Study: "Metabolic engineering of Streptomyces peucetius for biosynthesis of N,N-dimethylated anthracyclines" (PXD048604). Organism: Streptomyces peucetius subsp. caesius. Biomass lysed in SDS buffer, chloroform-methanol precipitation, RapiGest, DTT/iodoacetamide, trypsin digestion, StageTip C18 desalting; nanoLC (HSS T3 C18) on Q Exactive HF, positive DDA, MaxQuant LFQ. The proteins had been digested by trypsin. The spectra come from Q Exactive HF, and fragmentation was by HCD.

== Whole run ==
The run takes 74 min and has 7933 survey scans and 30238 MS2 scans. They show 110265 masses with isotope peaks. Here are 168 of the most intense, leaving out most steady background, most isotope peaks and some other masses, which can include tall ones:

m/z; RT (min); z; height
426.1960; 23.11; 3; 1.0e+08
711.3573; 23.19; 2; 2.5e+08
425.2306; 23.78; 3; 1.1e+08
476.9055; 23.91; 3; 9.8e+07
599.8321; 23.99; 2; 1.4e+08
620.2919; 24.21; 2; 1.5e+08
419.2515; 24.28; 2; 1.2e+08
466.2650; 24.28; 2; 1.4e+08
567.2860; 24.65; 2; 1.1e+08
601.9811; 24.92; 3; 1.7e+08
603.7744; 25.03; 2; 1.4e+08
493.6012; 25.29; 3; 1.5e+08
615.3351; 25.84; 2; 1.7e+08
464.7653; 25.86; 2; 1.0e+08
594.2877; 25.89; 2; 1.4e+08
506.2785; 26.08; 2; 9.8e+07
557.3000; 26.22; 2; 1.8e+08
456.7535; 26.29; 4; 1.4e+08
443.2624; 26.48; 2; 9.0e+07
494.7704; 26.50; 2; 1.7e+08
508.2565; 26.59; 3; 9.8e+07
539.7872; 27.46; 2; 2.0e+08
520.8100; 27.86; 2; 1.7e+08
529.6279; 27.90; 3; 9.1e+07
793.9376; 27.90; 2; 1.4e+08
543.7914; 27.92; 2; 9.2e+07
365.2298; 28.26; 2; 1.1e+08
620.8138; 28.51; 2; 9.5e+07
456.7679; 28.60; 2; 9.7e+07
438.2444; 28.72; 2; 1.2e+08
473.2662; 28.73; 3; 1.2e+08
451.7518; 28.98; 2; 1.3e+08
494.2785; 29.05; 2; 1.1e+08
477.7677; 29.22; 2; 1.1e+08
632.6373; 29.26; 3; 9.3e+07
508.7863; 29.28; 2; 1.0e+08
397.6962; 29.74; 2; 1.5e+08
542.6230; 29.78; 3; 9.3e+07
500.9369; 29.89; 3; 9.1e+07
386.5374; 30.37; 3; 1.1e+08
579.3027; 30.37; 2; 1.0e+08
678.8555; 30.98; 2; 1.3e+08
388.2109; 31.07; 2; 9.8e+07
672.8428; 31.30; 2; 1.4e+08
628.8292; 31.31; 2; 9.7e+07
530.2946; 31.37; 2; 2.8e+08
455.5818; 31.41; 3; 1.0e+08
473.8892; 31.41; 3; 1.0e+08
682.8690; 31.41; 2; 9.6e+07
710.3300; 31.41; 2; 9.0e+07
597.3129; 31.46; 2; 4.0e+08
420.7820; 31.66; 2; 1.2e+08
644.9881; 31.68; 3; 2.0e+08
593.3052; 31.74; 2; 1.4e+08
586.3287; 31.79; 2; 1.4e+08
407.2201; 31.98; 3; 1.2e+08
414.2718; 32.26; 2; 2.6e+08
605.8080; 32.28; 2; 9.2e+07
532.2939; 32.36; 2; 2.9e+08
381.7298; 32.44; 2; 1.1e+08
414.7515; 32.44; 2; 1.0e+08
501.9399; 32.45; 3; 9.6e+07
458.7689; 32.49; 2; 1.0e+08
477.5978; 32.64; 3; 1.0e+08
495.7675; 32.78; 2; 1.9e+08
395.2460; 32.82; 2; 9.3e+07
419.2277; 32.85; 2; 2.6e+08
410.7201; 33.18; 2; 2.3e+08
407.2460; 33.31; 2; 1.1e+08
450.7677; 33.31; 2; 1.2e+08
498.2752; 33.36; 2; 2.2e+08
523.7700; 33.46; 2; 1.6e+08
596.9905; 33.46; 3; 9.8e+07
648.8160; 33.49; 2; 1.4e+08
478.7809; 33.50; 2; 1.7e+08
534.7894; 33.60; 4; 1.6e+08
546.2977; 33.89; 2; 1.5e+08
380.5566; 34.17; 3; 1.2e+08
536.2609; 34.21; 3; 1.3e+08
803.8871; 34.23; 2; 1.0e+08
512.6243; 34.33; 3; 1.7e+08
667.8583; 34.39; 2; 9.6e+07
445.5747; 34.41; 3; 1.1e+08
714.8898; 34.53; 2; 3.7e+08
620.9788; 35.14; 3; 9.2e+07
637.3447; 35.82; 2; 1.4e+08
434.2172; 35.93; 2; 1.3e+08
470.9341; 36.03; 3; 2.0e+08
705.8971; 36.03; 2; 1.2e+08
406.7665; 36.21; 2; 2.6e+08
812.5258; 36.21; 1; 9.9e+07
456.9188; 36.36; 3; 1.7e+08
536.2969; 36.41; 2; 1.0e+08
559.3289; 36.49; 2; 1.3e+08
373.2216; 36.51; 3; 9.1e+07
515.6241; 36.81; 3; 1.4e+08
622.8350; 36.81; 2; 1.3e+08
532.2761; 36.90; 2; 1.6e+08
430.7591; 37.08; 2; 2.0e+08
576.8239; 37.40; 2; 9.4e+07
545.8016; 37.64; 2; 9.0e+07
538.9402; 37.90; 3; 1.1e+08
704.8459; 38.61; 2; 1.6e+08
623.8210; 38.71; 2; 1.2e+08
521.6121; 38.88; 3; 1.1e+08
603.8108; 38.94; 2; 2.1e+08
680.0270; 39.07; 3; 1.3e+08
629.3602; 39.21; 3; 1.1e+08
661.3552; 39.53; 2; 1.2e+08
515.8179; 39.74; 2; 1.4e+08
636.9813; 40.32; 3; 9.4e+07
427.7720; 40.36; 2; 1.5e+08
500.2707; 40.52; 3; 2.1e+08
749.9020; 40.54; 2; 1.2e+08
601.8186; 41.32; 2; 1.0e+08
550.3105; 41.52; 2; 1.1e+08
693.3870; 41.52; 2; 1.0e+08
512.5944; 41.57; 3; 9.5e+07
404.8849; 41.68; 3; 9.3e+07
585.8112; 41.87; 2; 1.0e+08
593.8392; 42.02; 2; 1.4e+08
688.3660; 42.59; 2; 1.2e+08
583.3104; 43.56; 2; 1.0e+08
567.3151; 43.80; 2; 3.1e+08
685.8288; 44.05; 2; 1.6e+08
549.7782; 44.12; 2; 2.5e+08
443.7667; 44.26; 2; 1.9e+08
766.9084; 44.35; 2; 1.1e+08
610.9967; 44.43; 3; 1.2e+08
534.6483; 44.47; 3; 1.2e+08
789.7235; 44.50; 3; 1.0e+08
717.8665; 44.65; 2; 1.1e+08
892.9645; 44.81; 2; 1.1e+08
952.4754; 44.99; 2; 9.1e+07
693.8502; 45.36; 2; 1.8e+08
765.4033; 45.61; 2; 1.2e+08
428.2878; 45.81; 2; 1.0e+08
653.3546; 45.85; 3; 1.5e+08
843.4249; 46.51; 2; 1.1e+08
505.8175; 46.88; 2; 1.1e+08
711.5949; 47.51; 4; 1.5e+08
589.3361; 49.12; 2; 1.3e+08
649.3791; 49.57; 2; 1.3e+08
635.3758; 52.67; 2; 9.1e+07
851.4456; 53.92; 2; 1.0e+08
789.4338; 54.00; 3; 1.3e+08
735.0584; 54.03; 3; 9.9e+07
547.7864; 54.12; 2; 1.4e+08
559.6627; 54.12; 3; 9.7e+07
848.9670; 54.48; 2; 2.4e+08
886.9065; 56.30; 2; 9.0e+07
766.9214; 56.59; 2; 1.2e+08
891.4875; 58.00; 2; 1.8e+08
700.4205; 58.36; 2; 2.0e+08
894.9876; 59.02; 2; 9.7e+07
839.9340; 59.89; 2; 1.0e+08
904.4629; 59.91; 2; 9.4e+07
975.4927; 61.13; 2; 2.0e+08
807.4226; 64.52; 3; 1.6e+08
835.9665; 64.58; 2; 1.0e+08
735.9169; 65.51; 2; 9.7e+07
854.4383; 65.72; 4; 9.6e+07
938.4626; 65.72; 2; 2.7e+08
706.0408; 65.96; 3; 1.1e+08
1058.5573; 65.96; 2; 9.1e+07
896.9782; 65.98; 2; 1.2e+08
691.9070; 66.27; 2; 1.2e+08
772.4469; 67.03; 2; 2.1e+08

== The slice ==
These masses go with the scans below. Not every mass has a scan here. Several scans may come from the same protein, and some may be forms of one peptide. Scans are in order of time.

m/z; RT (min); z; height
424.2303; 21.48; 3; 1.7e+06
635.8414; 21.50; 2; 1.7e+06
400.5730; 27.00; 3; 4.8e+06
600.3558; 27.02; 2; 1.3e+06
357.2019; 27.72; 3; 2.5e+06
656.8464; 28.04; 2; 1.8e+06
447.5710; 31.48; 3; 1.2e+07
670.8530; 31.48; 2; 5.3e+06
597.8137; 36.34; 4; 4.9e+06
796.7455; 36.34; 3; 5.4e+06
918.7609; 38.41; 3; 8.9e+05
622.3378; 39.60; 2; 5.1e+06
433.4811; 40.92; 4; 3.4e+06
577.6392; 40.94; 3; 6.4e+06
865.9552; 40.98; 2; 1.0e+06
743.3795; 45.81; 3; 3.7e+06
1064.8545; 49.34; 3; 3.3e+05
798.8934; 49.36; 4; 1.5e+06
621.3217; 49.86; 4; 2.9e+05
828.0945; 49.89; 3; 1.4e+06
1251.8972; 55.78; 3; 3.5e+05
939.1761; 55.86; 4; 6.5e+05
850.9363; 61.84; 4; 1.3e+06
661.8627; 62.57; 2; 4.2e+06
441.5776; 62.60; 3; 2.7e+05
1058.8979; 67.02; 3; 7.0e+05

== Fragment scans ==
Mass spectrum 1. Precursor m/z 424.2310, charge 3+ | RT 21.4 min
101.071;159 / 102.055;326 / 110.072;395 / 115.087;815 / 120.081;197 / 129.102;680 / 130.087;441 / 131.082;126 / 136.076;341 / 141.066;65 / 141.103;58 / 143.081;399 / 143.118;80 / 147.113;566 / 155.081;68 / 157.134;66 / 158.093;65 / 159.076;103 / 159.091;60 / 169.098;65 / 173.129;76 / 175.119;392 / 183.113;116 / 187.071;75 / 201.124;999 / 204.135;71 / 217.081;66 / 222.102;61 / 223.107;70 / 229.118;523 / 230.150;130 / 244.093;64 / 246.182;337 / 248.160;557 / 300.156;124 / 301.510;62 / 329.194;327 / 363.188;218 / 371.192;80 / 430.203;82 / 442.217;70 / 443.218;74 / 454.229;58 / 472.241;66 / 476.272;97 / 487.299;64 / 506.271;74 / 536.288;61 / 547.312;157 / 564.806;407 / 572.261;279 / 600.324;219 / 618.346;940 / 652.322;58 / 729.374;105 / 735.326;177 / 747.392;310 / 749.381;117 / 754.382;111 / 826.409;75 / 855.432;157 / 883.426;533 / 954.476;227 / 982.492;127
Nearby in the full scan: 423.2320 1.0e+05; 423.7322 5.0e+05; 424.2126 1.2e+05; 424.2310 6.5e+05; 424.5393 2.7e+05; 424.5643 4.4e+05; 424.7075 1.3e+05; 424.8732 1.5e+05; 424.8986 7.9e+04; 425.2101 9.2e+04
Leading candidate: AAGSERPLNEVK
Certainty: good, 90%
From: Helix-turn-helix domain-containing protein (OGH68_20745, A0ABY6IBR2)
Peak assignments: 102.06 imm. E, 115.09 a(2), 129.10 y(1)-18, 130.09 y(1)-17, 143.08 b(2), 147.11 y(1), 246.18 y(2), 430.20 int. GSER, 454.23 int. PLNE, 472.24 y(4)-17, 536.29 y(9)^2, 564.81 y(10)^2, 600.32 y(11)^2

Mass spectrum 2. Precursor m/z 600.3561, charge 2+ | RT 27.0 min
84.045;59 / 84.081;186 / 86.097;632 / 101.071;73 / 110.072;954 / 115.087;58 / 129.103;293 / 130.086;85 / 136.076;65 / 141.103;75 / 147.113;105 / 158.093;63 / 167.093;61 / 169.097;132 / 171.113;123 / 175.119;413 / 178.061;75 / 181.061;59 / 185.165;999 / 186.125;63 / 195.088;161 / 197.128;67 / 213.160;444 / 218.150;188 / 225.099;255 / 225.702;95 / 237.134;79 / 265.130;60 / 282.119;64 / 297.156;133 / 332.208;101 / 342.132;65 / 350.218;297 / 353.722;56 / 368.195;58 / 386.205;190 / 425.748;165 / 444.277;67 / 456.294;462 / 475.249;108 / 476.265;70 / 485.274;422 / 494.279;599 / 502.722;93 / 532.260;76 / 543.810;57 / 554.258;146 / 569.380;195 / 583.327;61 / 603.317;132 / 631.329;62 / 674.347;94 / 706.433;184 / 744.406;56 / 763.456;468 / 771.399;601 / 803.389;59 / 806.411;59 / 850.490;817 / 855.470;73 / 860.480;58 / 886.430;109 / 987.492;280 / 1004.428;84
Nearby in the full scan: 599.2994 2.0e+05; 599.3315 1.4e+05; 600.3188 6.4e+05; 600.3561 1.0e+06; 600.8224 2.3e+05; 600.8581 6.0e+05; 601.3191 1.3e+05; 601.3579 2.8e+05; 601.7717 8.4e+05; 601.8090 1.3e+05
Leading candidate: LVHSGHLPAIR
Certainty: firm, 99%
From: Helix-turn-helix domain-containing protein (OGH68_20745, A0ABY6IBR2)
Peak assignments: 86.10 imm. L/I, 110.07 imm. H, 141.10 int. PA-28, 158.09 y(1)-17, 167.09 int. GH-28, 169.10 int. PA, 175.12 y(1), 185.17 a(2), 195.09 int. GH, 213.16 b(2), 225.10 int. HS, 237.13 int. VH, 282.12 int. HSG, 332.21 b(3)-18, 350.22 b(3), 353.72 y(6)^2, 425.75 y(8)^2, 456.29 y(4), 476.27 b(5)-18, 485.27 y(9)-18^2, 494.28 b(5), 543.81 y(10)^2, 569.38 y(5), 631.33 b(6), 706.43 y(6), 744.41 b(7), 763.46 y(7), 850.49 y(8)
Looks chimeric with: VLTDPAQAADAK, 2+, precursor 600.32. Ions: 147.11 y(1), 218.15 y(2), 475.25 y(5), 674.35 y(7), 771.40 y(8), 886.43 y(9)

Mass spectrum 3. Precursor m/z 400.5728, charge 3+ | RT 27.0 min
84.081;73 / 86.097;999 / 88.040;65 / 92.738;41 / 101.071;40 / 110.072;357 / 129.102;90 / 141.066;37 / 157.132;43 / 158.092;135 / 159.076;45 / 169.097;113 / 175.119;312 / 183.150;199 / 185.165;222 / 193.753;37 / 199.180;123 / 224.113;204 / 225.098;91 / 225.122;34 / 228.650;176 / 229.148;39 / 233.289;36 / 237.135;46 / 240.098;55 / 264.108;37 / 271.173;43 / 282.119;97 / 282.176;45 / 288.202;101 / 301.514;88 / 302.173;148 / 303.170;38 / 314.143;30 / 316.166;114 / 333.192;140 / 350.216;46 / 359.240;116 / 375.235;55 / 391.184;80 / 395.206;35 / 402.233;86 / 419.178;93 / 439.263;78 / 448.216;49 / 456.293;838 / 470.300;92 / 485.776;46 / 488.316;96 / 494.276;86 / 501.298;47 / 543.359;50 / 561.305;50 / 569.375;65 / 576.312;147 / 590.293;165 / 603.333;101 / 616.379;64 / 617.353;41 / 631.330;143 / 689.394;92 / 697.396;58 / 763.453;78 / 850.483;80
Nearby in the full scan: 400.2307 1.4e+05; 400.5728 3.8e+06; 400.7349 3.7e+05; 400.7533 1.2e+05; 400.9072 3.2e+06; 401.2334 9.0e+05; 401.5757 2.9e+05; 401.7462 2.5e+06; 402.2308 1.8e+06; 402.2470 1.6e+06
Same neutral mass as scan 2, in a different charge state and at about the same time. Shared peaks include that scan's b(3), b(5), b(6), y(1), y(4), y(5), y(7) and y(8).
Leading candidate: LVHSGHLPAIR
Certainty: firm, 99%
From: Helix-turn-helix domain-containing protein (OGH68_20745, A0ABY6IBR2)
Peak assignments: 86.10 imm. L/I, 110.07 imm. H, 158.09 y(1)-17, 169.10 int. PA, 175.12 y(1), 185.17 a(2), 225.10 int. HS, 228.65 y(4)^2, 237.14 int. VH, 264.11 int. HSG-18, 271.17 y(2)-17, 282.12 int. HSG, 288.20 y(2), 316.17 b(6)^2, 350.22 b(3), 359.24 y(3), 395.21 int. SGHL, 419.18 int. HSGH, 439.26 y(4)-17, 456.29 y(4), 494.28 b(5), 569.38 y(5), 603.33 a(6), 631.33 b(6), 763.45 y(7), 850.48 y(8)

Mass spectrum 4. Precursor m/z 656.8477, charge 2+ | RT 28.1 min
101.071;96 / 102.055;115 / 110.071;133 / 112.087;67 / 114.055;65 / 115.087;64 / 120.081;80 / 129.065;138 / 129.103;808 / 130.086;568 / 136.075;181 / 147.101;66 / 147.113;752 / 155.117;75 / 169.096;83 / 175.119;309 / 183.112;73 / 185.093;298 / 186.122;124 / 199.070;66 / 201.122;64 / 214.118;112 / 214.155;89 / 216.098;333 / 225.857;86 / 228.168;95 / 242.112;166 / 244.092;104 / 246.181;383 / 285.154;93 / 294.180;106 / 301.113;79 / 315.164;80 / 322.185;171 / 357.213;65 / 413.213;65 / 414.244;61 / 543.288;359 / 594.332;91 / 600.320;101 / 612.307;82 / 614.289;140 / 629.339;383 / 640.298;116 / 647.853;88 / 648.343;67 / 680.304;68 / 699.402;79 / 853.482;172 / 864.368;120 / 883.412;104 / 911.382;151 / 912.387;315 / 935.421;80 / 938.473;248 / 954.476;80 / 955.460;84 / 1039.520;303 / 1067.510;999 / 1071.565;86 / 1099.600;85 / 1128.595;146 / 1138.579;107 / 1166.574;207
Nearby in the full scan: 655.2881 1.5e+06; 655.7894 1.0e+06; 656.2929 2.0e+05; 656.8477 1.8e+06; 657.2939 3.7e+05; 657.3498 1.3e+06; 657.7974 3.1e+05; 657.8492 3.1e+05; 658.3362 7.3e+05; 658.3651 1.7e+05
Relative to scan 1, this peptide measures about 42.01 Da heavier. The peaks in common include scan 1's y(1), y(2) and y(11)^2. Shifted by that mass: scan 1's b(2) to 185.09.
Leading candidate: (+42.01)-AAGSERPLNEVK
Certainty: firm, 99%
From: Helix-turn-helix domain-containing protein (OGH68_20745, A0ABY6IBR2)
Peak assignments: 101.07 int. AG-28, 102.06 imm. E, 112.09 imm. R-17, 114.06 b(1), 129.07 int. AG, 129.10 y(1)-18, 130.09 y(1)-17, 147.11 y(1), 185.09 b(2), 214.12 a(3), 216.10 int. AGS, 242.11 b(3), 244.09 int. NE, 246.18 y(2), 357.21 y(3)-18, 600.32 y(11)^2, 614.29 b(6), 699.40 y(6), 938.47 b(9), 1039.52 a(10), 1067.51 b(10), 1071.57 y(9), 1128.60 y(10), 1138.58 a(11), 1166.57 b(11)

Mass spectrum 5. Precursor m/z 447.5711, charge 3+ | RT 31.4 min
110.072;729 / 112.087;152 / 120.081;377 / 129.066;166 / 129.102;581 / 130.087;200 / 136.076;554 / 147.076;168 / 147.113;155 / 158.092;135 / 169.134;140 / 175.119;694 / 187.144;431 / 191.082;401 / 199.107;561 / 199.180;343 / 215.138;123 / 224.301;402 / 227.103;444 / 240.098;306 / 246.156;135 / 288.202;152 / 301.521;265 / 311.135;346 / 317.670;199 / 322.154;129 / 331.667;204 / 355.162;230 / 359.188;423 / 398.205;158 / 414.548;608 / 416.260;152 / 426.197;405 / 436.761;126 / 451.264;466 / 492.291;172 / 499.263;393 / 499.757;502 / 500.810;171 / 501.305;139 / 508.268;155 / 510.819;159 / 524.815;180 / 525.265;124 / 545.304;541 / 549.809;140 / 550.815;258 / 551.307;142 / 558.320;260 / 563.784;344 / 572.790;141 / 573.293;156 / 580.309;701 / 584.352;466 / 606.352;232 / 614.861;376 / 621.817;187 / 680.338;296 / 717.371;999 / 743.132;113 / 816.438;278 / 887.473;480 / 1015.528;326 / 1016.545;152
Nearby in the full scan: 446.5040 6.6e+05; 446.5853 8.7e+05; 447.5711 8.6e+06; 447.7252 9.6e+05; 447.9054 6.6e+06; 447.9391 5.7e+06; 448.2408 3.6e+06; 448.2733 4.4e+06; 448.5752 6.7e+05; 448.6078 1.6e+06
Leading candidate: VPEQAVHEYLR
Certainty: firm, 99%
From: Helix-turn-helix domain-containing protein (OGH68_20745, A0ABY6IBR2)
Peak assignments: 110.07 imm. H, 112.09 imm. R-17, 136.08 imm. Y, 158.09 y(1)-17, 169.13 a(2), 175.12 y(1), 288.20 y(2), 355.16 int. PEQ, 359.19 y(5)^2, 414.55 y(10)^3, 426.20 int. PEQA, 451.26 y(3), 499.26 y(8)-18^2, 499.76 y(8)-17^2, 508.27 y(8)^2, 525.27 b(5), 563.78 y(9)-18^2, 572.79 y(9)^2, 573.29 y(9)^2+i, 580.31 y(4), 717.37 y(5), 816.44 y(6), 887.47 y(7), 1015.53 y(8)

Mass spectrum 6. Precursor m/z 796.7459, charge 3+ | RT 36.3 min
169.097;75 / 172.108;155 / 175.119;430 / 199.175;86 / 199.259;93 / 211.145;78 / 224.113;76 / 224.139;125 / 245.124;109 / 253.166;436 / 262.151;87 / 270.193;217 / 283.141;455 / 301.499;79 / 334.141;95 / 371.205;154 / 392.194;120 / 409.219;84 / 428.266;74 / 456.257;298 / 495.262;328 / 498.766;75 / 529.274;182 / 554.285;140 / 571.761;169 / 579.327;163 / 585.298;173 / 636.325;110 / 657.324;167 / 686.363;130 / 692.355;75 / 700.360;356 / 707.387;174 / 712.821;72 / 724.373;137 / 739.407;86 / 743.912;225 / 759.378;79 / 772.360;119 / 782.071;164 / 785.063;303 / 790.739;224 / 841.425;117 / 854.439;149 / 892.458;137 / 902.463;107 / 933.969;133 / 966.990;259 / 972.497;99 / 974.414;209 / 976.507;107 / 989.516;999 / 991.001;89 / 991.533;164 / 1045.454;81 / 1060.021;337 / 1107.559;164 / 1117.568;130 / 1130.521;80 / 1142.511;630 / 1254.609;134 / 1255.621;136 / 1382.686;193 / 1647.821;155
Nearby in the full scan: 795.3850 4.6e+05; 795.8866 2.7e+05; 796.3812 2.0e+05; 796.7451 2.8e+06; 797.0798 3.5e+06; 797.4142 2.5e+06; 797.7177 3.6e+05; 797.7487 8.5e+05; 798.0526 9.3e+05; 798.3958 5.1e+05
Leading candidate: LRGEERPTGQFQPGQQGLFSR
Certainty: firm, 99%
From: Chaperone protein DnaJ (dnaJ, A0ABY6I510)
Peak assignments: 175.12 y(1), 245.12 y(2)-17, 253.17 b(2)-17, 262.15 y(2), 270.19 b(2), 283.14 int. QPG, 371.21 b(6)^2, 392.19 y(3)-17, 409.22 y(3), 428.27 a(4), 456.26 b(4), 495.26 y(9)^2, 498.77 b(9)^2, 554.29 b(10)-17^2, 579.33 y(5), 585.30 b(5), 636.33 b(11)^2, 700.36 b(12)^2, 707.39 y(6), 724.37 b(6)-17, 790.74 parent-18^3, 841.43 b(15)^2, 892.46 y(8), 902.46 y(16)^2, 933.97 b(17)^2, 966.99 y(17)^2, 972.50 y(9)-17, 989.52 y(9), 1060.02 y(19)^2, 1107.56 b(20)^2, 1117.57 y(10), 1382.69 b(12)-17, 1647.82 y(15)
Looks chimeric with: AVAQQQIDIPGQPASDDQPAGER, 3+, precursor 797.73. Ions: 529.27 y(5), 739.41 b(7), 772.36 y(7), 854.44 b(8), 974.41 y(9), 1045.45 y(10), 1142.51 y(11)

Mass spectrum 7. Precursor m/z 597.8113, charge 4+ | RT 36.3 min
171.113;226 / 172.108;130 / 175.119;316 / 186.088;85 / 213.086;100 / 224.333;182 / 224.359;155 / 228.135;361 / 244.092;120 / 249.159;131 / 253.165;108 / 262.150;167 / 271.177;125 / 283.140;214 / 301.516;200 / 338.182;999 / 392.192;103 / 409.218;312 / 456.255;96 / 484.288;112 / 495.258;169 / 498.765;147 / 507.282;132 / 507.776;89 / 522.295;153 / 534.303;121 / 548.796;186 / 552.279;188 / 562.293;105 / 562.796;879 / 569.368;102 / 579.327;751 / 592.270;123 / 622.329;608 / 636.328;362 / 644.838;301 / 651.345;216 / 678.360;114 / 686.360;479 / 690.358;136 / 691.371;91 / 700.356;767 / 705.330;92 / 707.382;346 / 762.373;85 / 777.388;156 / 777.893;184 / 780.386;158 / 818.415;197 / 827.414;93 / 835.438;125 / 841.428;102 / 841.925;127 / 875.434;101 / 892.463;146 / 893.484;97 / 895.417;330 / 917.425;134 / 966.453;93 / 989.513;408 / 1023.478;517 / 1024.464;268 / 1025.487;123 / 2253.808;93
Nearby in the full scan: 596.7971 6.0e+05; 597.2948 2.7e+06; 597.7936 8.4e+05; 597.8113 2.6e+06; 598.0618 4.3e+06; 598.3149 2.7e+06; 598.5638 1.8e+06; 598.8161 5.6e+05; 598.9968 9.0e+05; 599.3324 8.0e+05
The same neutral mass as scan 6, at another charge and at about the same time. Recurring here: scan 6's y(1), y(2), y(3), y(5), y(6), y(8), y(9) and y(9)^2.
Leading candidate: LRGEERPTGQFQPGQQGLFSR
Certainty: firm, 99%
From: Chaperone protein DnaJ (dnaJ, A0ABY6I510)
Peak assignments: 171.11 int. GL, 175.12 y(1), 186.09 int. GQ, 253.17 b(2)-17, 262.15 y(2), 283.14 int. QPG, 392.19 y(3)-17, 409.22 y(3), 456.26 b(4), 495.26 y(9)^2, 498.77 b(9)^2, 522.30 y(4), 562.29 y(5)-17, 562.80 b(10)^2, 579.33 y(5), 636.33 b(11)^2, 690.36 y(6)-17, 700.36 b(12)^2, 707.38 y(6), 777.39 b(14)^2, 777.89 b(14)^2+i, 818.42 y(7)-17, 835.44 y(7), 841.43 b(15)^2, 841.93 b(15)^2+i, 875.43 y(8)-17, 892.46 y(8), 989.51 y(9)

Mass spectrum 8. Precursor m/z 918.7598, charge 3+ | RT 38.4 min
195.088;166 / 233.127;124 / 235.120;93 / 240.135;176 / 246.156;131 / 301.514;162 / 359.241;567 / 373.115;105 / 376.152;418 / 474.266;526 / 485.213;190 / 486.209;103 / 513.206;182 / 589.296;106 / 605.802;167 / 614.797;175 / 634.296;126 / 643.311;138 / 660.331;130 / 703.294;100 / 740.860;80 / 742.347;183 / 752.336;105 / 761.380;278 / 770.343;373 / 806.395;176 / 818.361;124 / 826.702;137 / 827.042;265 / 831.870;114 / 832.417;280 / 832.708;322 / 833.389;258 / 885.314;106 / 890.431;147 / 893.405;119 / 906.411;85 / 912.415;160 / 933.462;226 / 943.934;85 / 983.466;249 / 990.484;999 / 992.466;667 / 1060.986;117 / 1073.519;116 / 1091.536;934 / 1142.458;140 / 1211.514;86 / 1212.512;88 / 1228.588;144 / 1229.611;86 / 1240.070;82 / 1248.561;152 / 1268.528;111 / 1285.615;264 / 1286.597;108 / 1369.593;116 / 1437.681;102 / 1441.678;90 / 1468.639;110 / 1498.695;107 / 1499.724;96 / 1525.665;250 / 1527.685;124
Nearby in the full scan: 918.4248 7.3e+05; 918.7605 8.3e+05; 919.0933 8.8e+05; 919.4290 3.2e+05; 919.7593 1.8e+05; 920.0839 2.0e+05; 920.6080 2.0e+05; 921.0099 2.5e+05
Leading candidate: GSLPYDHPC(+57.02)DIGGVGHTGTATADDLAR selected as M+1
Certainty: good, 85%
Other possibilities: GSLPYDHPC(+57.02)DVGGIGHTGTATADDLAR selected as M+1 - speculative, 10%
Different peptides fit this precursor.
Peak assignments under the best match: 195.09 int. GH, 235.12 int. HP, 240.14 b(3)-18, 246.16 y(2), 359.24 y(3), 373.12 int. PC(+57.02)D, 376.15 int. PYD, 474.27 y(4), 513.21 int. PYDH, 589.30 y(5), 605.80 y(12)-18^2, 614.80 y(12)^2, 634.30 y(13)-18^2, 643.31 y(13)^2, 660.33 y(6), 740.86 y(16)-18^2, 742.35 a(7), 752.34 b(7)-18, 761.38 y(7), 770.34 b(7), 806.40 y(17)^2, 831.87 b(16)^2, 832.42 y(8), 832.71 y(24)^3, 912.42 parent-18^3, 933.46 y(9), 943.93 y(19)^2, 983.47 y(20)-18^2, 990.48 y(10), 992.47 y(20)^2, 1060.99 y(21)^2, 1073.52 y(11)-18, 1091.54 y(11), 1142.46 b(10), 1228.59 y(12), 1240.07 y(24)-17^2, 1248.56 y(24)^2, 1285.62 y(13), 1369.59 b(13), 1441.68 y(15), 1468.64 b(14), 1525.67 b(15)

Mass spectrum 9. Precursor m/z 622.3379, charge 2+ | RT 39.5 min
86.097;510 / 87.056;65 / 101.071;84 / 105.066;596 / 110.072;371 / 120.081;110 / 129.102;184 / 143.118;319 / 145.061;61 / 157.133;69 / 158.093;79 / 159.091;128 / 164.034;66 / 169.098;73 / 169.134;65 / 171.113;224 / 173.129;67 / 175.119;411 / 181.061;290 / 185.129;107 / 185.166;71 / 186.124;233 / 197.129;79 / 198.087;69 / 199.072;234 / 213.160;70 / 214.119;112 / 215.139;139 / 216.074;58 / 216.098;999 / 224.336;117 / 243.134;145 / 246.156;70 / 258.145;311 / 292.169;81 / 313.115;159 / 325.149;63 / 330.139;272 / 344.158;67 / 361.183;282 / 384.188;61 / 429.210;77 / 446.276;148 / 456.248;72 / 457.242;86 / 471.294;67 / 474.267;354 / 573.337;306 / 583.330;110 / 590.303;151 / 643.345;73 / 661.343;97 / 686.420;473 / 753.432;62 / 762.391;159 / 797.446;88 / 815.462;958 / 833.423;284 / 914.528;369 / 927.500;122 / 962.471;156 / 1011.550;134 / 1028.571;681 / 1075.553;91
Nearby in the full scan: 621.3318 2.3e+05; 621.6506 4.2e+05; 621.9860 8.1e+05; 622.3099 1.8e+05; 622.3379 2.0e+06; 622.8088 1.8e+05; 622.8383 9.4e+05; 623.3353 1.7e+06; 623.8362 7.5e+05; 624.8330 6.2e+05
Leading candidate: SQNVELVLGER
Certainty: firm, 99%
Peak assignments: 86.10 imm. L/I, 87.06 imm. N, 101.07 imm. Q, 143.12 int. LG-28, 158.09 y(1)-17, 171.11 int. LG, 175.12 y(1), 185.17 int. LV-28, 186.12 int. NV-28, 198.09 b(2)-18, 199.07 b(2)-17, 213.16 int. LV, 214.12 int. NV, 215.14 int. EL-28, 216.10 b(2), 243.13 int. EL, 313.12 b(3)-17, 330.14 b(3), 344.16 y(3)-17, 361.18 y(3), 429.21 b(4), 456.25 int. NVEL, 457.24 y(4)-17, 474.27 y(4), 573.34 y(5), 686.42 y(6), 797.45 y(7)-18, 815.46 y(7), 914.53 y(8), 1011.55 y(9)-17, 1028.57 y(9)
Looks chimeric with: EDAEHLAAVSSGLHSLAR, 3+, precursor 621.65. Ions: 246.16 y(2), 446.28 y(4), 583.33 y(5), 753.43 y(7), 927.50 y(9)

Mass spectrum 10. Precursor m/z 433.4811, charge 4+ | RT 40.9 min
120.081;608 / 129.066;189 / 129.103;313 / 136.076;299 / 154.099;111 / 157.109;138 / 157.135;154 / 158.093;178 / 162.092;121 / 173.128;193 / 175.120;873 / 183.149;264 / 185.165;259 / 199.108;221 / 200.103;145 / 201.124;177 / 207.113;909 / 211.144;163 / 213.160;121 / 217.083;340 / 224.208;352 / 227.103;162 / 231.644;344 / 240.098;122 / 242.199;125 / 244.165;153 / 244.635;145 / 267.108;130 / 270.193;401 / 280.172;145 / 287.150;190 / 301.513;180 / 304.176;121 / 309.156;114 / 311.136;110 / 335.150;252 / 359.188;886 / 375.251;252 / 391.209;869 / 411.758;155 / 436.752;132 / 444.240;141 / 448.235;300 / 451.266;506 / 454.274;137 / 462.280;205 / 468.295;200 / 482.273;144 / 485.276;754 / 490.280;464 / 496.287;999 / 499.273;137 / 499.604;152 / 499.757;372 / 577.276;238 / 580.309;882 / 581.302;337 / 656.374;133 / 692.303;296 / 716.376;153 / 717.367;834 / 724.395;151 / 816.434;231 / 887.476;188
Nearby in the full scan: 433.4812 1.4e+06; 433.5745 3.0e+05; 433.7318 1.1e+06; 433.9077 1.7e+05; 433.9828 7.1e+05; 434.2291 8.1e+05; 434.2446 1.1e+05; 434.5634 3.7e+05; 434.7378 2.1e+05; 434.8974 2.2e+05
Against scan 5, the neutral mass is about 390.20 Da heavier. Recurring here: scan 5's y(1), y(3), y(4), y(5), y(5)^2, y(6) and y(7).
Leading candidate: SFRVPEQAVHEYLR
Certainty: firm, 99%
From: Helix-turn-helix domain-containing protein (OGH68_20745, A0ABY6IBR2)
Peak assignments: 120.08 imm. F, 136.08 imm. Y, 157.11 y(1)-18, 158.09 y(1)-17, 175.12 y(1), 199.11 int. PE-28, 200.10 int. QA, 207.11 a(2), 227.10 int. PE, 267.11 int. HE, 270.19 y(2)-18, 304.18 int. FR, 359.19 y(5)^2, 391.21 b(3), 444.24 y(7)^2, 451.27 y(3), 462.28 a(4), 482.27 int. RVPE, 490.28 b(4), 499.60 y(12)^3, 499.76 y(8)-17^2, 580.31 y(4), 716.38 b(6), 717.37 y(5), 816.43 y(6), 887.48 y(7)

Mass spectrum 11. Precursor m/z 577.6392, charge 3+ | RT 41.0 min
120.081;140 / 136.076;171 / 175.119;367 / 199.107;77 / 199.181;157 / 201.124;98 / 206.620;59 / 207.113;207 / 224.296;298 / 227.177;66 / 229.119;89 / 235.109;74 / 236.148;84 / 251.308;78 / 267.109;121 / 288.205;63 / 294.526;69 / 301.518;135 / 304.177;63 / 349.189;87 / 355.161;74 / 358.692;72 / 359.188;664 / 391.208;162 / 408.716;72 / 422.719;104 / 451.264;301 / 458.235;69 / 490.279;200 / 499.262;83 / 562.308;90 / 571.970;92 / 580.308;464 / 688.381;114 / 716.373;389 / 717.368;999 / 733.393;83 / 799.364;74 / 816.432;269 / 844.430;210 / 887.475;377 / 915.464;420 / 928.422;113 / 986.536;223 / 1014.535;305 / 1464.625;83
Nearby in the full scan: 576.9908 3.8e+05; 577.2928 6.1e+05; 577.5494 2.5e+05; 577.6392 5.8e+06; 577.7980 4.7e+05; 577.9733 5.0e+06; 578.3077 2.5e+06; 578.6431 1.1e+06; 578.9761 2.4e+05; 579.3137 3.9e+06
Same neutral mass as scan 10, in a different charge state and at about the same time. Shared peaks include scan 10's b(6), y(1), y(3), y(4), y(5), y(5)^2, y(6) and y(7).
Leading candidate: SFRVPEQAVHEYLR
Certainty: firm, 99%
From: Helix-turn-helix domain-containing protein (OGH68_20745, A0ABY6IBR2)
Peak assignments: 120.08 imm. F, 136.08 imm. Y, 175.12 y(1), 207.11 a(2), 235.11 b(2), 267.11 int. HE, 288.21 y(2), 304.18 int. FR, 355.16 int. PEQ, 358.69 b(6)^2, 359.19 y(5)^2, 391.21 b(3), 408.72 y(6)^2, 422.72 b(7)^2, 451.26 y(3), 458.24 b(8)^2, 490.28 b(4), 499.26 b(9)-17^2, 580.31 y(4), 688.38 a(6), 716.37 b(6), 717.37 y(5), 816.43 y(6), 844.43 b(7), 887.48 y(7), 915.46 b(8), 986.54 a(9), 1014.54 b(9)

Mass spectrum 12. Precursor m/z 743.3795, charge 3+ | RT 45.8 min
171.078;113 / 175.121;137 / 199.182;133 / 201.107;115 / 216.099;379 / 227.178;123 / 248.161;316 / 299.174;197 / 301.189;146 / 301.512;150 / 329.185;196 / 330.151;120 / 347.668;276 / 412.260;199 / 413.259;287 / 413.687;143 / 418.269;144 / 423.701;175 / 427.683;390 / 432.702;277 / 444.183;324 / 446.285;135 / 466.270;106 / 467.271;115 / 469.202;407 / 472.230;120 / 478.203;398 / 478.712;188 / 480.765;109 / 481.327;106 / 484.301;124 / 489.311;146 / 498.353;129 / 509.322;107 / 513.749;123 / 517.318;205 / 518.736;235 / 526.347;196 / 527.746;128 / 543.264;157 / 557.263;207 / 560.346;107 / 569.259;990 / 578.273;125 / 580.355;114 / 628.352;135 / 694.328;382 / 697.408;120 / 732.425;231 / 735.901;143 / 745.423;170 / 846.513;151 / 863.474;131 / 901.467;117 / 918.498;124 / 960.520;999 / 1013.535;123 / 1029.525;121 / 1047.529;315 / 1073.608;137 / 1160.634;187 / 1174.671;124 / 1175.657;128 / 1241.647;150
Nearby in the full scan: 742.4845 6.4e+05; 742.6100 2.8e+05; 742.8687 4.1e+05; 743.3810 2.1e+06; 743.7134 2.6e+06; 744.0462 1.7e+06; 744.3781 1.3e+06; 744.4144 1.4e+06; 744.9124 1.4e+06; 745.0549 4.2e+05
Leading candidate: RGDDLHC(+57.02)TVTIPMTAAALGTK
Certainty: firm, 99%
From: Chaperone protein DnaJ (dnaJ, A0ABY6I510)
Peak assignments: 248.16 y(2), 330.15 int. PMT, 347.67 b(6)^2, 418.27 y(4), 427.68 b(7)^2, 444.18 b(4), 469.20 b(8)-18^2, 478.20 b(8)^2, 480.77 y(10)^2, 489.31 y(5), 518.74 b(9)-18^2, 527.75 b(9)^2, 543.26 int. PMTAAA, 557.26 b(5), 560.35 y(6), 569.26 b(10)-18^2, 578.27 b(10)^2, 628.35 y(13)-18^2, 694.33 b(6), 732.43 y(8), 863.47 y(9), 960.52 y(10), 1073.61 y(11), 1174.67 y(12)

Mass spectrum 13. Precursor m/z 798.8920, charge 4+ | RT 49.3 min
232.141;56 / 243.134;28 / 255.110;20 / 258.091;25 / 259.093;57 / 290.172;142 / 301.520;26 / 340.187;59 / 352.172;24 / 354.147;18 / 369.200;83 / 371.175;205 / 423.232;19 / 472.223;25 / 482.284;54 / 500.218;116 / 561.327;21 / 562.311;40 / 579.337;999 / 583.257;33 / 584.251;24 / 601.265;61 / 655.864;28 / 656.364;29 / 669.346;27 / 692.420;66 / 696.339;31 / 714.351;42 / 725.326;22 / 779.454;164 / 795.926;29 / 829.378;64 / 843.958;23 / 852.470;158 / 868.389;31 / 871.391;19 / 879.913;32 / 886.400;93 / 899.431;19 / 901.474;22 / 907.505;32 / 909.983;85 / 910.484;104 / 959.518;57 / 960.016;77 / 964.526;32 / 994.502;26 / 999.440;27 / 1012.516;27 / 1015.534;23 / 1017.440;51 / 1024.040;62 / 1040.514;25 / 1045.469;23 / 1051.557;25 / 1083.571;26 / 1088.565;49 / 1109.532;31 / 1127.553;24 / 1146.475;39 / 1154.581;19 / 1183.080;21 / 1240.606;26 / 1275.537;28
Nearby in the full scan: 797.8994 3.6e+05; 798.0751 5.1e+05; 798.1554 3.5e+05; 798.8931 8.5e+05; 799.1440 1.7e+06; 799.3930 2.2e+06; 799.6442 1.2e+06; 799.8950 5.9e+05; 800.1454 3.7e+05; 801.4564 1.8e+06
Leading candidate: C(+57.02)PLETLDGMEEVDIRPGTQSGQSIPLHGR
Certainty: firm, 98%
From: Chaperone protein DnaJ (dnaJ, A0ABY6I510)
Peak assignments: 232.14 y(2), 243.13 int. LE, 258.09 b(2), 259.09 int. EE, 290.17 y(5)^2, 340.19 int. PLE, 352.17 y(3)-17, 369.20 y(3), 371.18 b(3), 472.22 a(4), 482.28 y(4), 500.22 b(4), 562.31 y(5)-17, 579.34 y(5), 583.26 b(5)-18, 601.27 b(5), 669.35 y(13)^2, 692.42 y(6), 696.34 b(6)-18, 714.35 b(6), 779.45 y(7), 795.93 y(15)^2, 829.38 b(7), 843.96 y(16)-17^2, 852.47 y(16)^2, 868.39 b(8)-18, 871.39 b(15)-17^2, 879.91 b(15)^2, 886.40 b(8), 901.47 y(17)-17^2, 907.51 y(8), 909.98 y(17)^2, 910.48 y(17)^2+i, 959.52 y(18)^2, 960.02 y(18)^2+i, 964.53 y(9), 1015.53 y(19)-17^2, 1017.44 b(9), 1024.04 y(19)^2, 1051.56 y(10), 1088.57 y(20)^2, 1146.48 b(10)

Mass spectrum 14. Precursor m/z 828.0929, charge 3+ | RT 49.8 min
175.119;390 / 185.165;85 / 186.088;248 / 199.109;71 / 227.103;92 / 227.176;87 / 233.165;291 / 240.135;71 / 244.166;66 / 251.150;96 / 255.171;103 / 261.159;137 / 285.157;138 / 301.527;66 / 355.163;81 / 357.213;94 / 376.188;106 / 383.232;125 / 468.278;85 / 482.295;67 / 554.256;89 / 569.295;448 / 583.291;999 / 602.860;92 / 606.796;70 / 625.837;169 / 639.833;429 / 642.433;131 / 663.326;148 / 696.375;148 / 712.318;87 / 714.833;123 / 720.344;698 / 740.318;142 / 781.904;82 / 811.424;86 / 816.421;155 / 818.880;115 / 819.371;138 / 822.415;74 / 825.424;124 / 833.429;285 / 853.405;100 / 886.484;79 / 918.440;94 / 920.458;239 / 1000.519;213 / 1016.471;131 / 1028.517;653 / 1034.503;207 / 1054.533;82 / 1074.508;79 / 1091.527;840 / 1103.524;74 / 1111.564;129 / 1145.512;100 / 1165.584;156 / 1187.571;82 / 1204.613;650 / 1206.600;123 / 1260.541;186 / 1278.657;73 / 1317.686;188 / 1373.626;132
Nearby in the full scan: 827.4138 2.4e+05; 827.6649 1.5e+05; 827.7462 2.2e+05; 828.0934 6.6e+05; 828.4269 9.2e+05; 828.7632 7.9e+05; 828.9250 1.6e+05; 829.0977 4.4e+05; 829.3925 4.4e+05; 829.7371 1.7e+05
Leading candidate: FLDAGDRGPVHLLGNSLGGAVC(+57.02)TR
Certainty: firm, 99%
Peak assignments: 175.12 y(1), 186.09 int. GGA, 227.18 int. LL, 233.17 a(2), 251.15 int. HL, 261.16 b(2), 285.16 int. LGN, 376.19 b(3), 583.29 b(11)^2, 639.83 b(12)^2, 663.33 y(6), 696.38 b(13)^2, 720.34 y(7), 781.90 b(15)^2, 816.42 b(16)-18^2, 822.42 parent-17^3, 825.42 b(16)^2, 833.43 y(8), 920.46 y(9), 1000.52 a(10), 1028.52 b(10), 1034.50 y(10), 1074.51 y(11)-17, 1091.53 y(11), 1111.56 y(22)^2, 1165.58 b(11), 1187.57 y(12)-17, 1204.61 y(12), 1278.66 b(12), 1317.69 y(13)

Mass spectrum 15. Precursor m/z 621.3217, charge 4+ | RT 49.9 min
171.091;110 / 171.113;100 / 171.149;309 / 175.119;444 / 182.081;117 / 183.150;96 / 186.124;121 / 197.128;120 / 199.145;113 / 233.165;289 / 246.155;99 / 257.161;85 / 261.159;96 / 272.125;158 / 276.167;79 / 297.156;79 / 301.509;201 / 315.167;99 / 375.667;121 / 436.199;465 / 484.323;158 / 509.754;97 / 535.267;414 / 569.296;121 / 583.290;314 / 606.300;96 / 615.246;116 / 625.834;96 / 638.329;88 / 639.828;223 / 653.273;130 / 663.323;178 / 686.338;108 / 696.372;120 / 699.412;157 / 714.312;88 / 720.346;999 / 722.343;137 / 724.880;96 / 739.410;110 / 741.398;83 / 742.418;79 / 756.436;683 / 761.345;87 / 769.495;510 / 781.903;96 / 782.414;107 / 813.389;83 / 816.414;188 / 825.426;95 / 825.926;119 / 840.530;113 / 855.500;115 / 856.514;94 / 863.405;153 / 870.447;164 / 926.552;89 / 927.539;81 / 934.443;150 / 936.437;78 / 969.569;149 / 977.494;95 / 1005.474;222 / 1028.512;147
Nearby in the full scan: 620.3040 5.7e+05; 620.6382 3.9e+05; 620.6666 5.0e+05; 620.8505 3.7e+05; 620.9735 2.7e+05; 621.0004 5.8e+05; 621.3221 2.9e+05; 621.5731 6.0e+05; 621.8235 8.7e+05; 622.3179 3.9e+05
The same neutral mass as scan 14, in a different charge state and at about the same time. The peaks in common include scan 14's b(11)^2, b(12)^2, b(13)^2, b(15)^2, b(16)^2, y(1), y(6) and y(7).
Leading candidate: FLDAGDRGPVHLLGNSLGGAVC(+57.02)TR
Certainty: firm, 99%
Peak assignments: 171.11 int. LG, 175.12 y(1), 197.13 int. PV, 233.17 a(2), 261.16 b(2), 276.17 y(2), 297.16 int. NSL-18, 315.17 int. NSL, 436.20 y(3), 535.27 y(4), 583.29 b(11)^2, 606.30 y(5), 639.83 b(12)^2, 663.32 y(6), 696.37 b(13)^2, 720.35 y(7), 724.88 b(14)^2, 781.90 b(15)^2, 816.41 y(8)-17, 825.43 b(16)^2, 825.93 y(16)^2, 1028.51 b(10)
Looks chimeric with: MRYDSPLAAVGNTPLVR, 3+, precursor 620.67. Ions: 484.32 y(4), 653.27 b(5), 699.41 y(6), 756.44 y(7), 855.50 y(8), 863.41 b(7), 934.44 b(8), 1005.47 b(9)

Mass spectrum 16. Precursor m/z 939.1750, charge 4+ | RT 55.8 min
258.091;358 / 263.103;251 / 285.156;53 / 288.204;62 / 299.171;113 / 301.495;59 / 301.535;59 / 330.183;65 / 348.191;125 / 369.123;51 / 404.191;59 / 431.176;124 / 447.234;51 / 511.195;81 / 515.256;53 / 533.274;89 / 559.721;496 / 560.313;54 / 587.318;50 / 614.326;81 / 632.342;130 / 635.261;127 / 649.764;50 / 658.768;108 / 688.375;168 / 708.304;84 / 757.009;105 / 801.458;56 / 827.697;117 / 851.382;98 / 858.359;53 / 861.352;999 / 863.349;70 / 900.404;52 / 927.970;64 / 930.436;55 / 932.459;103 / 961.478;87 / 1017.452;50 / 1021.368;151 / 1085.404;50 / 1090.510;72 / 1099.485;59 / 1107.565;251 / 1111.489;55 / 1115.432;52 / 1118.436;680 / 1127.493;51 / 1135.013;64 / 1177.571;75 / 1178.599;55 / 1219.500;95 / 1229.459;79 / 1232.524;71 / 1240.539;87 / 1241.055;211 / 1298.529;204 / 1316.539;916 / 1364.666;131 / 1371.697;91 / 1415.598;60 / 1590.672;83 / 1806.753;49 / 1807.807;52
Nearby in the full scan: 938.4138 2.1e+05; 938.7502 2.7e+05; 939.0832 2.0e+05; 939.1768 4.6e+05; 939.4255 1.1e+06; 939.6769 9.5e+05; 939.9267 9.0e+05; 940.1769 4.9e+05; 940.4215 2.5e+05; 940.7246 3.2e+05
Leading candidate: SFLGQVMTSRPC(+57.02)PQC(+57.02)QGFGTVVPTPC(+57.02)PEC(+57.02)AGDGR
Certainty: good, 90%
From: Chaperone protein DnaJ (dnaJ, A0ABY6I510)
Peak assignments: 258.09 int. PC(+57.02), 285.16 int. GQV, 299.17 int. LGQ, 330.18 b(3)-18, 348.19 b(3), 404.19 y(4), 431.18 y(8)^2, 511.20 y(9)^2, 515.26 b(5)-18, 533.27 b(5), 559.72 y(10)^2, 614.33 b(6)-18, 632.34 b(6), 635.26 y(6), 649.76 y(12)-18^2, 658.77 y(12)^2, 708.30 y(13)^2, 861.35 y(8), 930.44 b(16)-18^2, 1021.37 y(9), 1107.57 b(10), 1111.49 b(20)-18^2, 1118.44 y(10), 1219.50 y(11), 1298.53 y(12)-18, 1316.54 y(12), 1364.67 b(12), 1415.60 y(13)

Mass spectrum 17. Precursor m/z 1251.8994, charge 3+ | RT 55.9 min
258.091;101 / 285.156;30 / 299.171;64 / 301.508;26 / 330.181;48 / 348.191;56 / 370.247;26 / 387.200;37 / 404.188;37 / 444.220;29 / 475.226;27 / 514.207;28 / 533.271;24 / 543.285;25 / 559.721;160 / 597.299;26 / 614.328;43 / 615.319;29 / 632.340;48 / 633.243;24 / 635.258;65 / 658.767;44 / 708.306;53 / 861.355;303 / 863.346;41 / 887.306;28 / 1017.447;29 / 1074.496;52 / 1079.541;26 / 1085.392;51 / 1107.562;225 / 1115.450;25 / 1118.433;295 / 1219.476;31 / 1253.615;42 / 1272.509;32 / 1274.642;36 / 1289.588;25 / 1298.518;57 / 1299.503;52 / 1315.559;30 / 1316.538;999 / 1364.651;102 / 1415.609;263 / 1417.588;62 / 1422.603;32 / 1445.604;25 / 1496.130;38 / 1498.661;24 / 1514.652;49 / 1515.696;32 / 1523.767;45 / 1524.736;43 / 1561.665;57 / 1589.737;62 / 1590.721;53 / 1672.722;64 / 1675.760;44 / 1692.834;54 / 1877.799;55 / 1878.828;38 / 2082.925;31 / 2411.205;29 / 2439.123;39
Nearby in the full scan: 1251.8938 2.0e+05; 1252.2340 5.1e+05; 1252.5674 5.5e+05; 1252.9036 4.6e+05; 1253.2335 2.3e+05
Same neutral mass as scan 16, at another charge and at about the same time. Recurring here: that scan's y(8), y(10), y(10)^2, y(11), y(12), y(12)^2, y(13) and y(13)^2.
Leading candidate: SFLGQVMTSRPC(+57.02)PQC(+57.02)QGFGTVVPTPC(+57.02)PEC(+57.02)AGDGR
Certainty: firm, 99%
From: Chaperone protein DnaJ (dnaJ, A0ABY6I510)
Peak assignments: 258.09 int. PC(+57.02), 285.16 int. GQV, 299.17 int. LGQ, 330.18 b(3)-18, 348.19 b(3), 387.20 b(4)-18, 404.19 y(4), 475.23 y(5), 514.21 int. PQC(+57.02)Q, 533.27 b(5), 559.72 y(10)^2, 614.33 b(6)-18, 615.32 b(6)-17, 632.34 b(6), 635.26 y(6), 658.77 y(12)^2, 708.31 y(13)^2, 861.36 y(8), 1107.56 b(10), 1118.43 y(10), 1219.48 y(11), 1298.52 y(12)-18, 1299.50 y(12)-17, 1315.56 y(24)-17^2, 1316.54 y(12), 1364.65 b(12), 1415.61 y(13), 1445.60 y(26)^2, 1496.13 y(27)^2, 1514.65 y(14), 1561.67 y(28)^2, 1589.74 b(14), 1672.72 y(16), 1675.76 b(30)^2

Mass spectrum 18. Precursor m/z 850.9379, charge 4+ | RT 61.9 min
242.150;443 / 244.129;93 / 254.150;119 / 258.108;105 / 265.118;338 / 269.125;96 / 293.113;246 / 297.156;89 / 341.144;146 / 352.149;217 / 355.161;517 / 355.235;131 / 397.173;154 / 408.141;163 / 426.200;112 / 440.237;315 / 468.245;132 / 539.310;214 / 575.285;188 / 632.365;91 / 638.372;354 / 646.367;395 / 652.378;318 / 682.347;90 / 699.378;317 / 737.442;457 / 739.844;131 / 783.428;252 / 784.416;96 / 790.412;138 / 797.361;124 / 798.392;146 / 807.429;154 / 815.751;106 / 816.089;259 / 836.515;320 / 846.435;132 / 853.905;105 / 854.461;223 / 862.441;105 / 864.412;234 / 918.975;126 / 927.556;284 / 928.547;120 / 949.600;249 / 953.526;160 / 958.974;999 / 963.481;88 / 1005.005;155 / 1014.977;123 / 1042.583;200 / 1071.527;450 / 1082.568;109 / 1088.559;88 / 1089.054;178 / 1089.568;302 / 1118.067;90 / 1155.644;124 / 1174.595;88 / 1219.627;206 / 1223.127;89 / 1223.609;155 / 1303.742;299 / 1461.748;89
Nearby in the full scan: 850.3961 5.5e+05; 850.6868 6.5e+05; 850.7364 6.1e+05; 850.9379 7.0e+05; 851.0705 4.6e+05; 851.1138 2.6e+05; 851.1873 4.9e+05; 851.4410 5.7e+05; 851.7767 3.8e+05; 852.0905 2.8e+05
Leading candidate: IQLAGEGEVGPGGGPAGDLYVEIHEVAHPVFQR selected as M+2
Certainty: firm, 99%
From: Chaperone protein DnaJ (dnaJ, A0ABY6I510)
Peak assignments: 242.15 b(2), 254.15 int. VGP, 258.11 int. AGE, 269.13 int. GPGG, 341.14 int. PAGD, 355.24 b(3), 646.37 y(5), 783.43 y(6), 798.39 b(8), 815.75 y(23)^3, 816.09 y(23)^3+i, 854.46 y(7), 862.44 y(14)^2, 918.98 y(15)^2, 953.53 y(8), 1005.01 y(17)^2, 1082.57 y(9), 1089.05 y(19)^2, 1174.60 y(22)^2, 1219.63 y(10), 1223.13 y(23)^2, 1223.61 b(25)^2, 1461.75 y(12)

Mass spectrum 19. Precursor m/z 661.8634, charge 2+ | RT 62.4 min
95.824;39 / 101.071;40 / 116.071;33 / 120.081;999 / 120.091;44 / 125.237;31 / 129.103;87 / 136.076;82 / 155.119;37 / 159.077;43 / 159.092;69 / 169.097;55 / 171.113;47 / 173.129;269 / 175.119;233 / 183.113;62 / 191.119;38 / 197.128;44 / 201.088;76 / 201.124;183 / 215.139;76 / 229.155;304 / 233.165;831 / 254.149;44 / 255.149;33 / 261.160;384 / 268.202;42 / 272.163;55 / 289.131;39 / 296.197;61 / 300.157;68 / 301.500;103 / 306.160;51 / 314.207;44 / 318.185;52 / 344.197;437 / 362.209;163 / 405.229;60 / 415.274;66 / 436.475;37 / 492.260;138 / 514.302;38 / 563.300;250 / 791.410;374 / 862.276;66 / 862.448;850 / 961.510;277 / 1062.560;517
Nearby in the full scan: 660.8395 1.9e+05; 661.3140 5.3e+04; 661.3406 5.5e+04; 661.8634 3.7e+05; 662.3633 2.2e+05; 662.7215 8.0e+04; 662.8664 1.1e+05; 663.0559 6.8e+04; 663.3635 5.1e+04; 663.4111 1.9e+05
Leading candidate: FLTVAEVASVMR
Certainty: firm, 99%
From: Helix-turn-helix domain-containing protein (OGH68_20745, A0ABY6IBR2)
Peak assignments: 120.08 imm. F, 159.08 int. AS, 171.11 int. VA, 173.13 int. TV-28, 175.12 y(1), 183.11 int. TV-18, 197.13 int. LT-18, 201.09 int. AE, 201.12 int. TV, 215.14 int. LT, 233.17 a(2), 254.15 int. TVA-18, 261.16 b(2), 272.16 int. TVA, 289.13 y(2)-17, 296.20 int. LTV-18, 300.16 int. VAE, 306.16 y(2), 314.21 int. LTV, 344.20 b(3)-18, 362.21 b(3), 405.23 y(3), 492.26 y(4), 514.30 b(5)-18, 563.30 y(5), 791.41 y(7), 862.45 y(8), 961.51 y(9), 1062.56 y(10)

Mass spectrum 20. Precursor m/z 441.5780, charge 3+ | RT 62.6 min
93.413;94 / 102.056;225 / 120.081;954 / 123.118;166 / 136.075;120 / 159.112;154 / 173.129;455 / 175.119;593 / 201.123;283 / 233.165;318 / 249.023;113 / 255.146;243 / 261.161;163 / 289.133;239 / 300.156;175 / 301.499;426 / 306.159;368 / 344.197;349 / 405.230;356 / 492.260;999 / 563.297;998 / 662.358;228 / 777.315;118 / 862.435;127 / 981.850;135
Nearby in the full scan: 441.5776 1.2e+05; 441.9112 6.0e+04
The same neutral mass as scan 19, at another charge and at about the same time. Shared peaks include that scan's b(2), y(1), y(2), y(3), y(4), y(5) and y(8).
Leading candidate: FLTVAEVASVMR
Certainty: firm, 99%
From: Helix-turn-helix domain-containing protein (OGH68_20745, A0ABY6IBR2)
Peak assignments: 102.06 imm. E, 120.08 imm. F, 173.13 int. TV-28, 175.12 y(1), 201.12 int. TV, 233.17 a(2), 261.16 b(2), 289.13 y(2)-17, 300.16 int. VAE, 306.16 y(2), 344.20 b(3)-18, 405.23 y(3), 492.26 y(4), 563.30 y(5), 662.36 y(6), 862.44 y(8)

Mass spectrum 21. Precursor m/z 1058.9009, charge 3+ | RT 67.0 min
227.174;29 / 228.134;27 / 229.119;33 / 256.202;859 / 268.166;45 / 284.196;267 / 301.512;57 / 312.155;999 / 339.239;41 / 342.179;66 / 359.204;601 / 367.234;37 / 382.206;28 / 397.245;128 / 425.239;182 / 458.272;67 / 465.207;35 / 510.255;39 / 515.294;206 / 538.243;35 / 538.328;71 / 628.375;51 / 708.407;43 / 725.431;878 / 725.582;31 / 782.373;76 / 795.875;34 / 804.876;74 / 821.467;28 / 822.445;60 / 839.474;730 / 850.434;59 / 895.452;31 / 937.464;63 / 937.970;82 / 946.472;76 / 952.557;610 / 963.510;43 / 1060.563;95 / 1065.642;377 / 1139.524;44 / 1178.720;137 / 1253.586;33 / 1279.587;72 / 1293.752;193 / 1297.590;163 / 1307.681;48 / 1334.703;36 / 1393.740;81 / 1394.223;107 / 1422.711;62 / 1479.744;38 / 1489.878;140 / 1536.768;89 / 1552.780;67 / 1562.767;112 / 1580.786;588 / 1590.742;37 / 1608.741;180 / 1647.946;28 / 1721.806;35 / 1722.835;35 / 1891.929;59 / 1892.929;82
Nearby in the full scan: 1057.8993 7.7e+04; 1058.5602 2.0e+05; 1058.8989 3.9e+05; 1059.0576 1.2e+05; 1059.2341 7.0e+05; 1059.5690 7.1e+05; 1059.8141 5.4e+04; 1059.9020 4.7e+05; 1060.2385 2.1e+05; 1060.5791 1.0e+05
Leading candidate: none found

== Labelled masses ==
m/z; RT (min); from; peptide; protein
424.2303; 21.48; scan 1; AAGSERPLNEVK; Helix-turn-helix domain-containing protein (A0ABY6IBR2)
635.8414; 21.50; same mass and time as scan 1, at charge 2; AAGSERPLNEVK; Helix-turn-helix domain-containing protein (A0ABY6IBR2)
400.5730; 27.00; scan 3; LVHSGHLPAIR; Helix-turn-helix domain-containing protein (A0ABY6IBR2)
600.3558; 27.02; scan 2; LVHSGHLPAIR; Helix-turn-helix domain-containing protein (A0ABY6IBR2)
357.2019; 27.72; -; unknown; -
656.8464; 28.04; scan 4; (+42.01)-AAGSERPLNEVK; Helix-turn-helix domain-containing protein (A0ABY6IBR2)
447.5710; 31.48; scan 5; VPEQAVHEYLR; Helix-turn-helix domain-containing protein (A0ABY6IBR2)
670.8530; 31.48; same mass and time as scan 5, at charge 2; VPEQAVHEYLR; Helix-turn-helix domain-containing protein (A0ABY6IBR2)
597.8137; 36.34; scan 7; LRGEERPTGQFQPGQQGLFSR; dnaJ
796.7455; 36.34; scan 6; LRGEERPTGQFQPGQQGLFSR; dnaJ
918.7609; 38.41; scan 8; GSLPYDHPC(+57.02)DIGGVGHTGTATADDLAR selected as M+1; -
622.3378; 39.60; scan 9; SQNVELVLGER; -
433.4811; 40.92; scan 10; SFRVPEQAVHEYLR; Helix-turn-helix domain-containing protein (A0ABY6IBR2)
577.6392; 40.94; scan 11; SFRVPEQAVHEYLR; Helix-turn-helix domain-containing protein (A0ABY6IBR2)
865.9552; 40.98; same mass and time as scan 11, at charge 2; SFRVPEQAVHEYLR; Helix-turn-helix domain-containing protein (A0ABY6IBR2)
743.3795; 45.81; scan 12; RGDDLHC(+57.02)TVTIPMTAAALGTK; dnaJ
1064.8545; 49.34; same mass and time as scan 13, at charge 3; C(+57.02)PLETLDGMEEVDIRPGTQSGQSIPLHGR; dnaJ
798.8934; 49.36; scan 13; C(+57.02)PLETLDGMEEVDIRPGTQSGQSIPLHGR; dnaJ
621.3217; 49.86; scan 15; FLDAGDRGPVHLLGNSLGGAVC(+57.02)TR; -
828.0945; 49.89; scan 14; FLDAGDRGPVHLLGNSLGGAVC(+57.02)TR; -
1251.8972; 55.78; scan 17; SFLGQVMTSRPC(+57.02)PQC(+57.02)QGFGTVVPTPC(+57.02)PEC(+57.02)AGDGR; dnaJ
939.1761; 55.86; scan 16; SFLGQVMTSRPC(+57.02)PQC(+57.02)QGFGTVVPTPC(+57.02)PEC(+57.02)AGDGR; dnaJ
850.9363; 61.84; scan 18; IQLAGEGEVGPGGGPAGDLYVEIHEVAHPVFQR selected as M+2; dnaJ
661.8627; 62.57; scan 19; FLTVAEVASVMR; Helix-turn-helix domain-containing protein (A0ABY6IBR2)
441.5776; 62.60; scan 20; FLTVAEVASVMR; Helix-turn-helix domain-containing protein (A0ABY6IBR2)
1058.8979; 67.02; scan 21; unknown; -

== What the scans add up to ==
- Scans 1, 2, 3, 4, 5, 10, 11, 19 and 20: 5 peptides of Helix-turn-helix domain-containing protein (OGH68_20745, A0ABY6IBR2). These scans cover residues 2-25, 34-44 and 48-61 of its 70 residues.
- Scans 6, 7, 12, 13, 16, 17 and 18: 5 peptides of Chaperone protein DnaJ (dnaJ, A0ABY6I510). These scans cover residues 175-208, 229-311 and 350-370 of its 378 residues.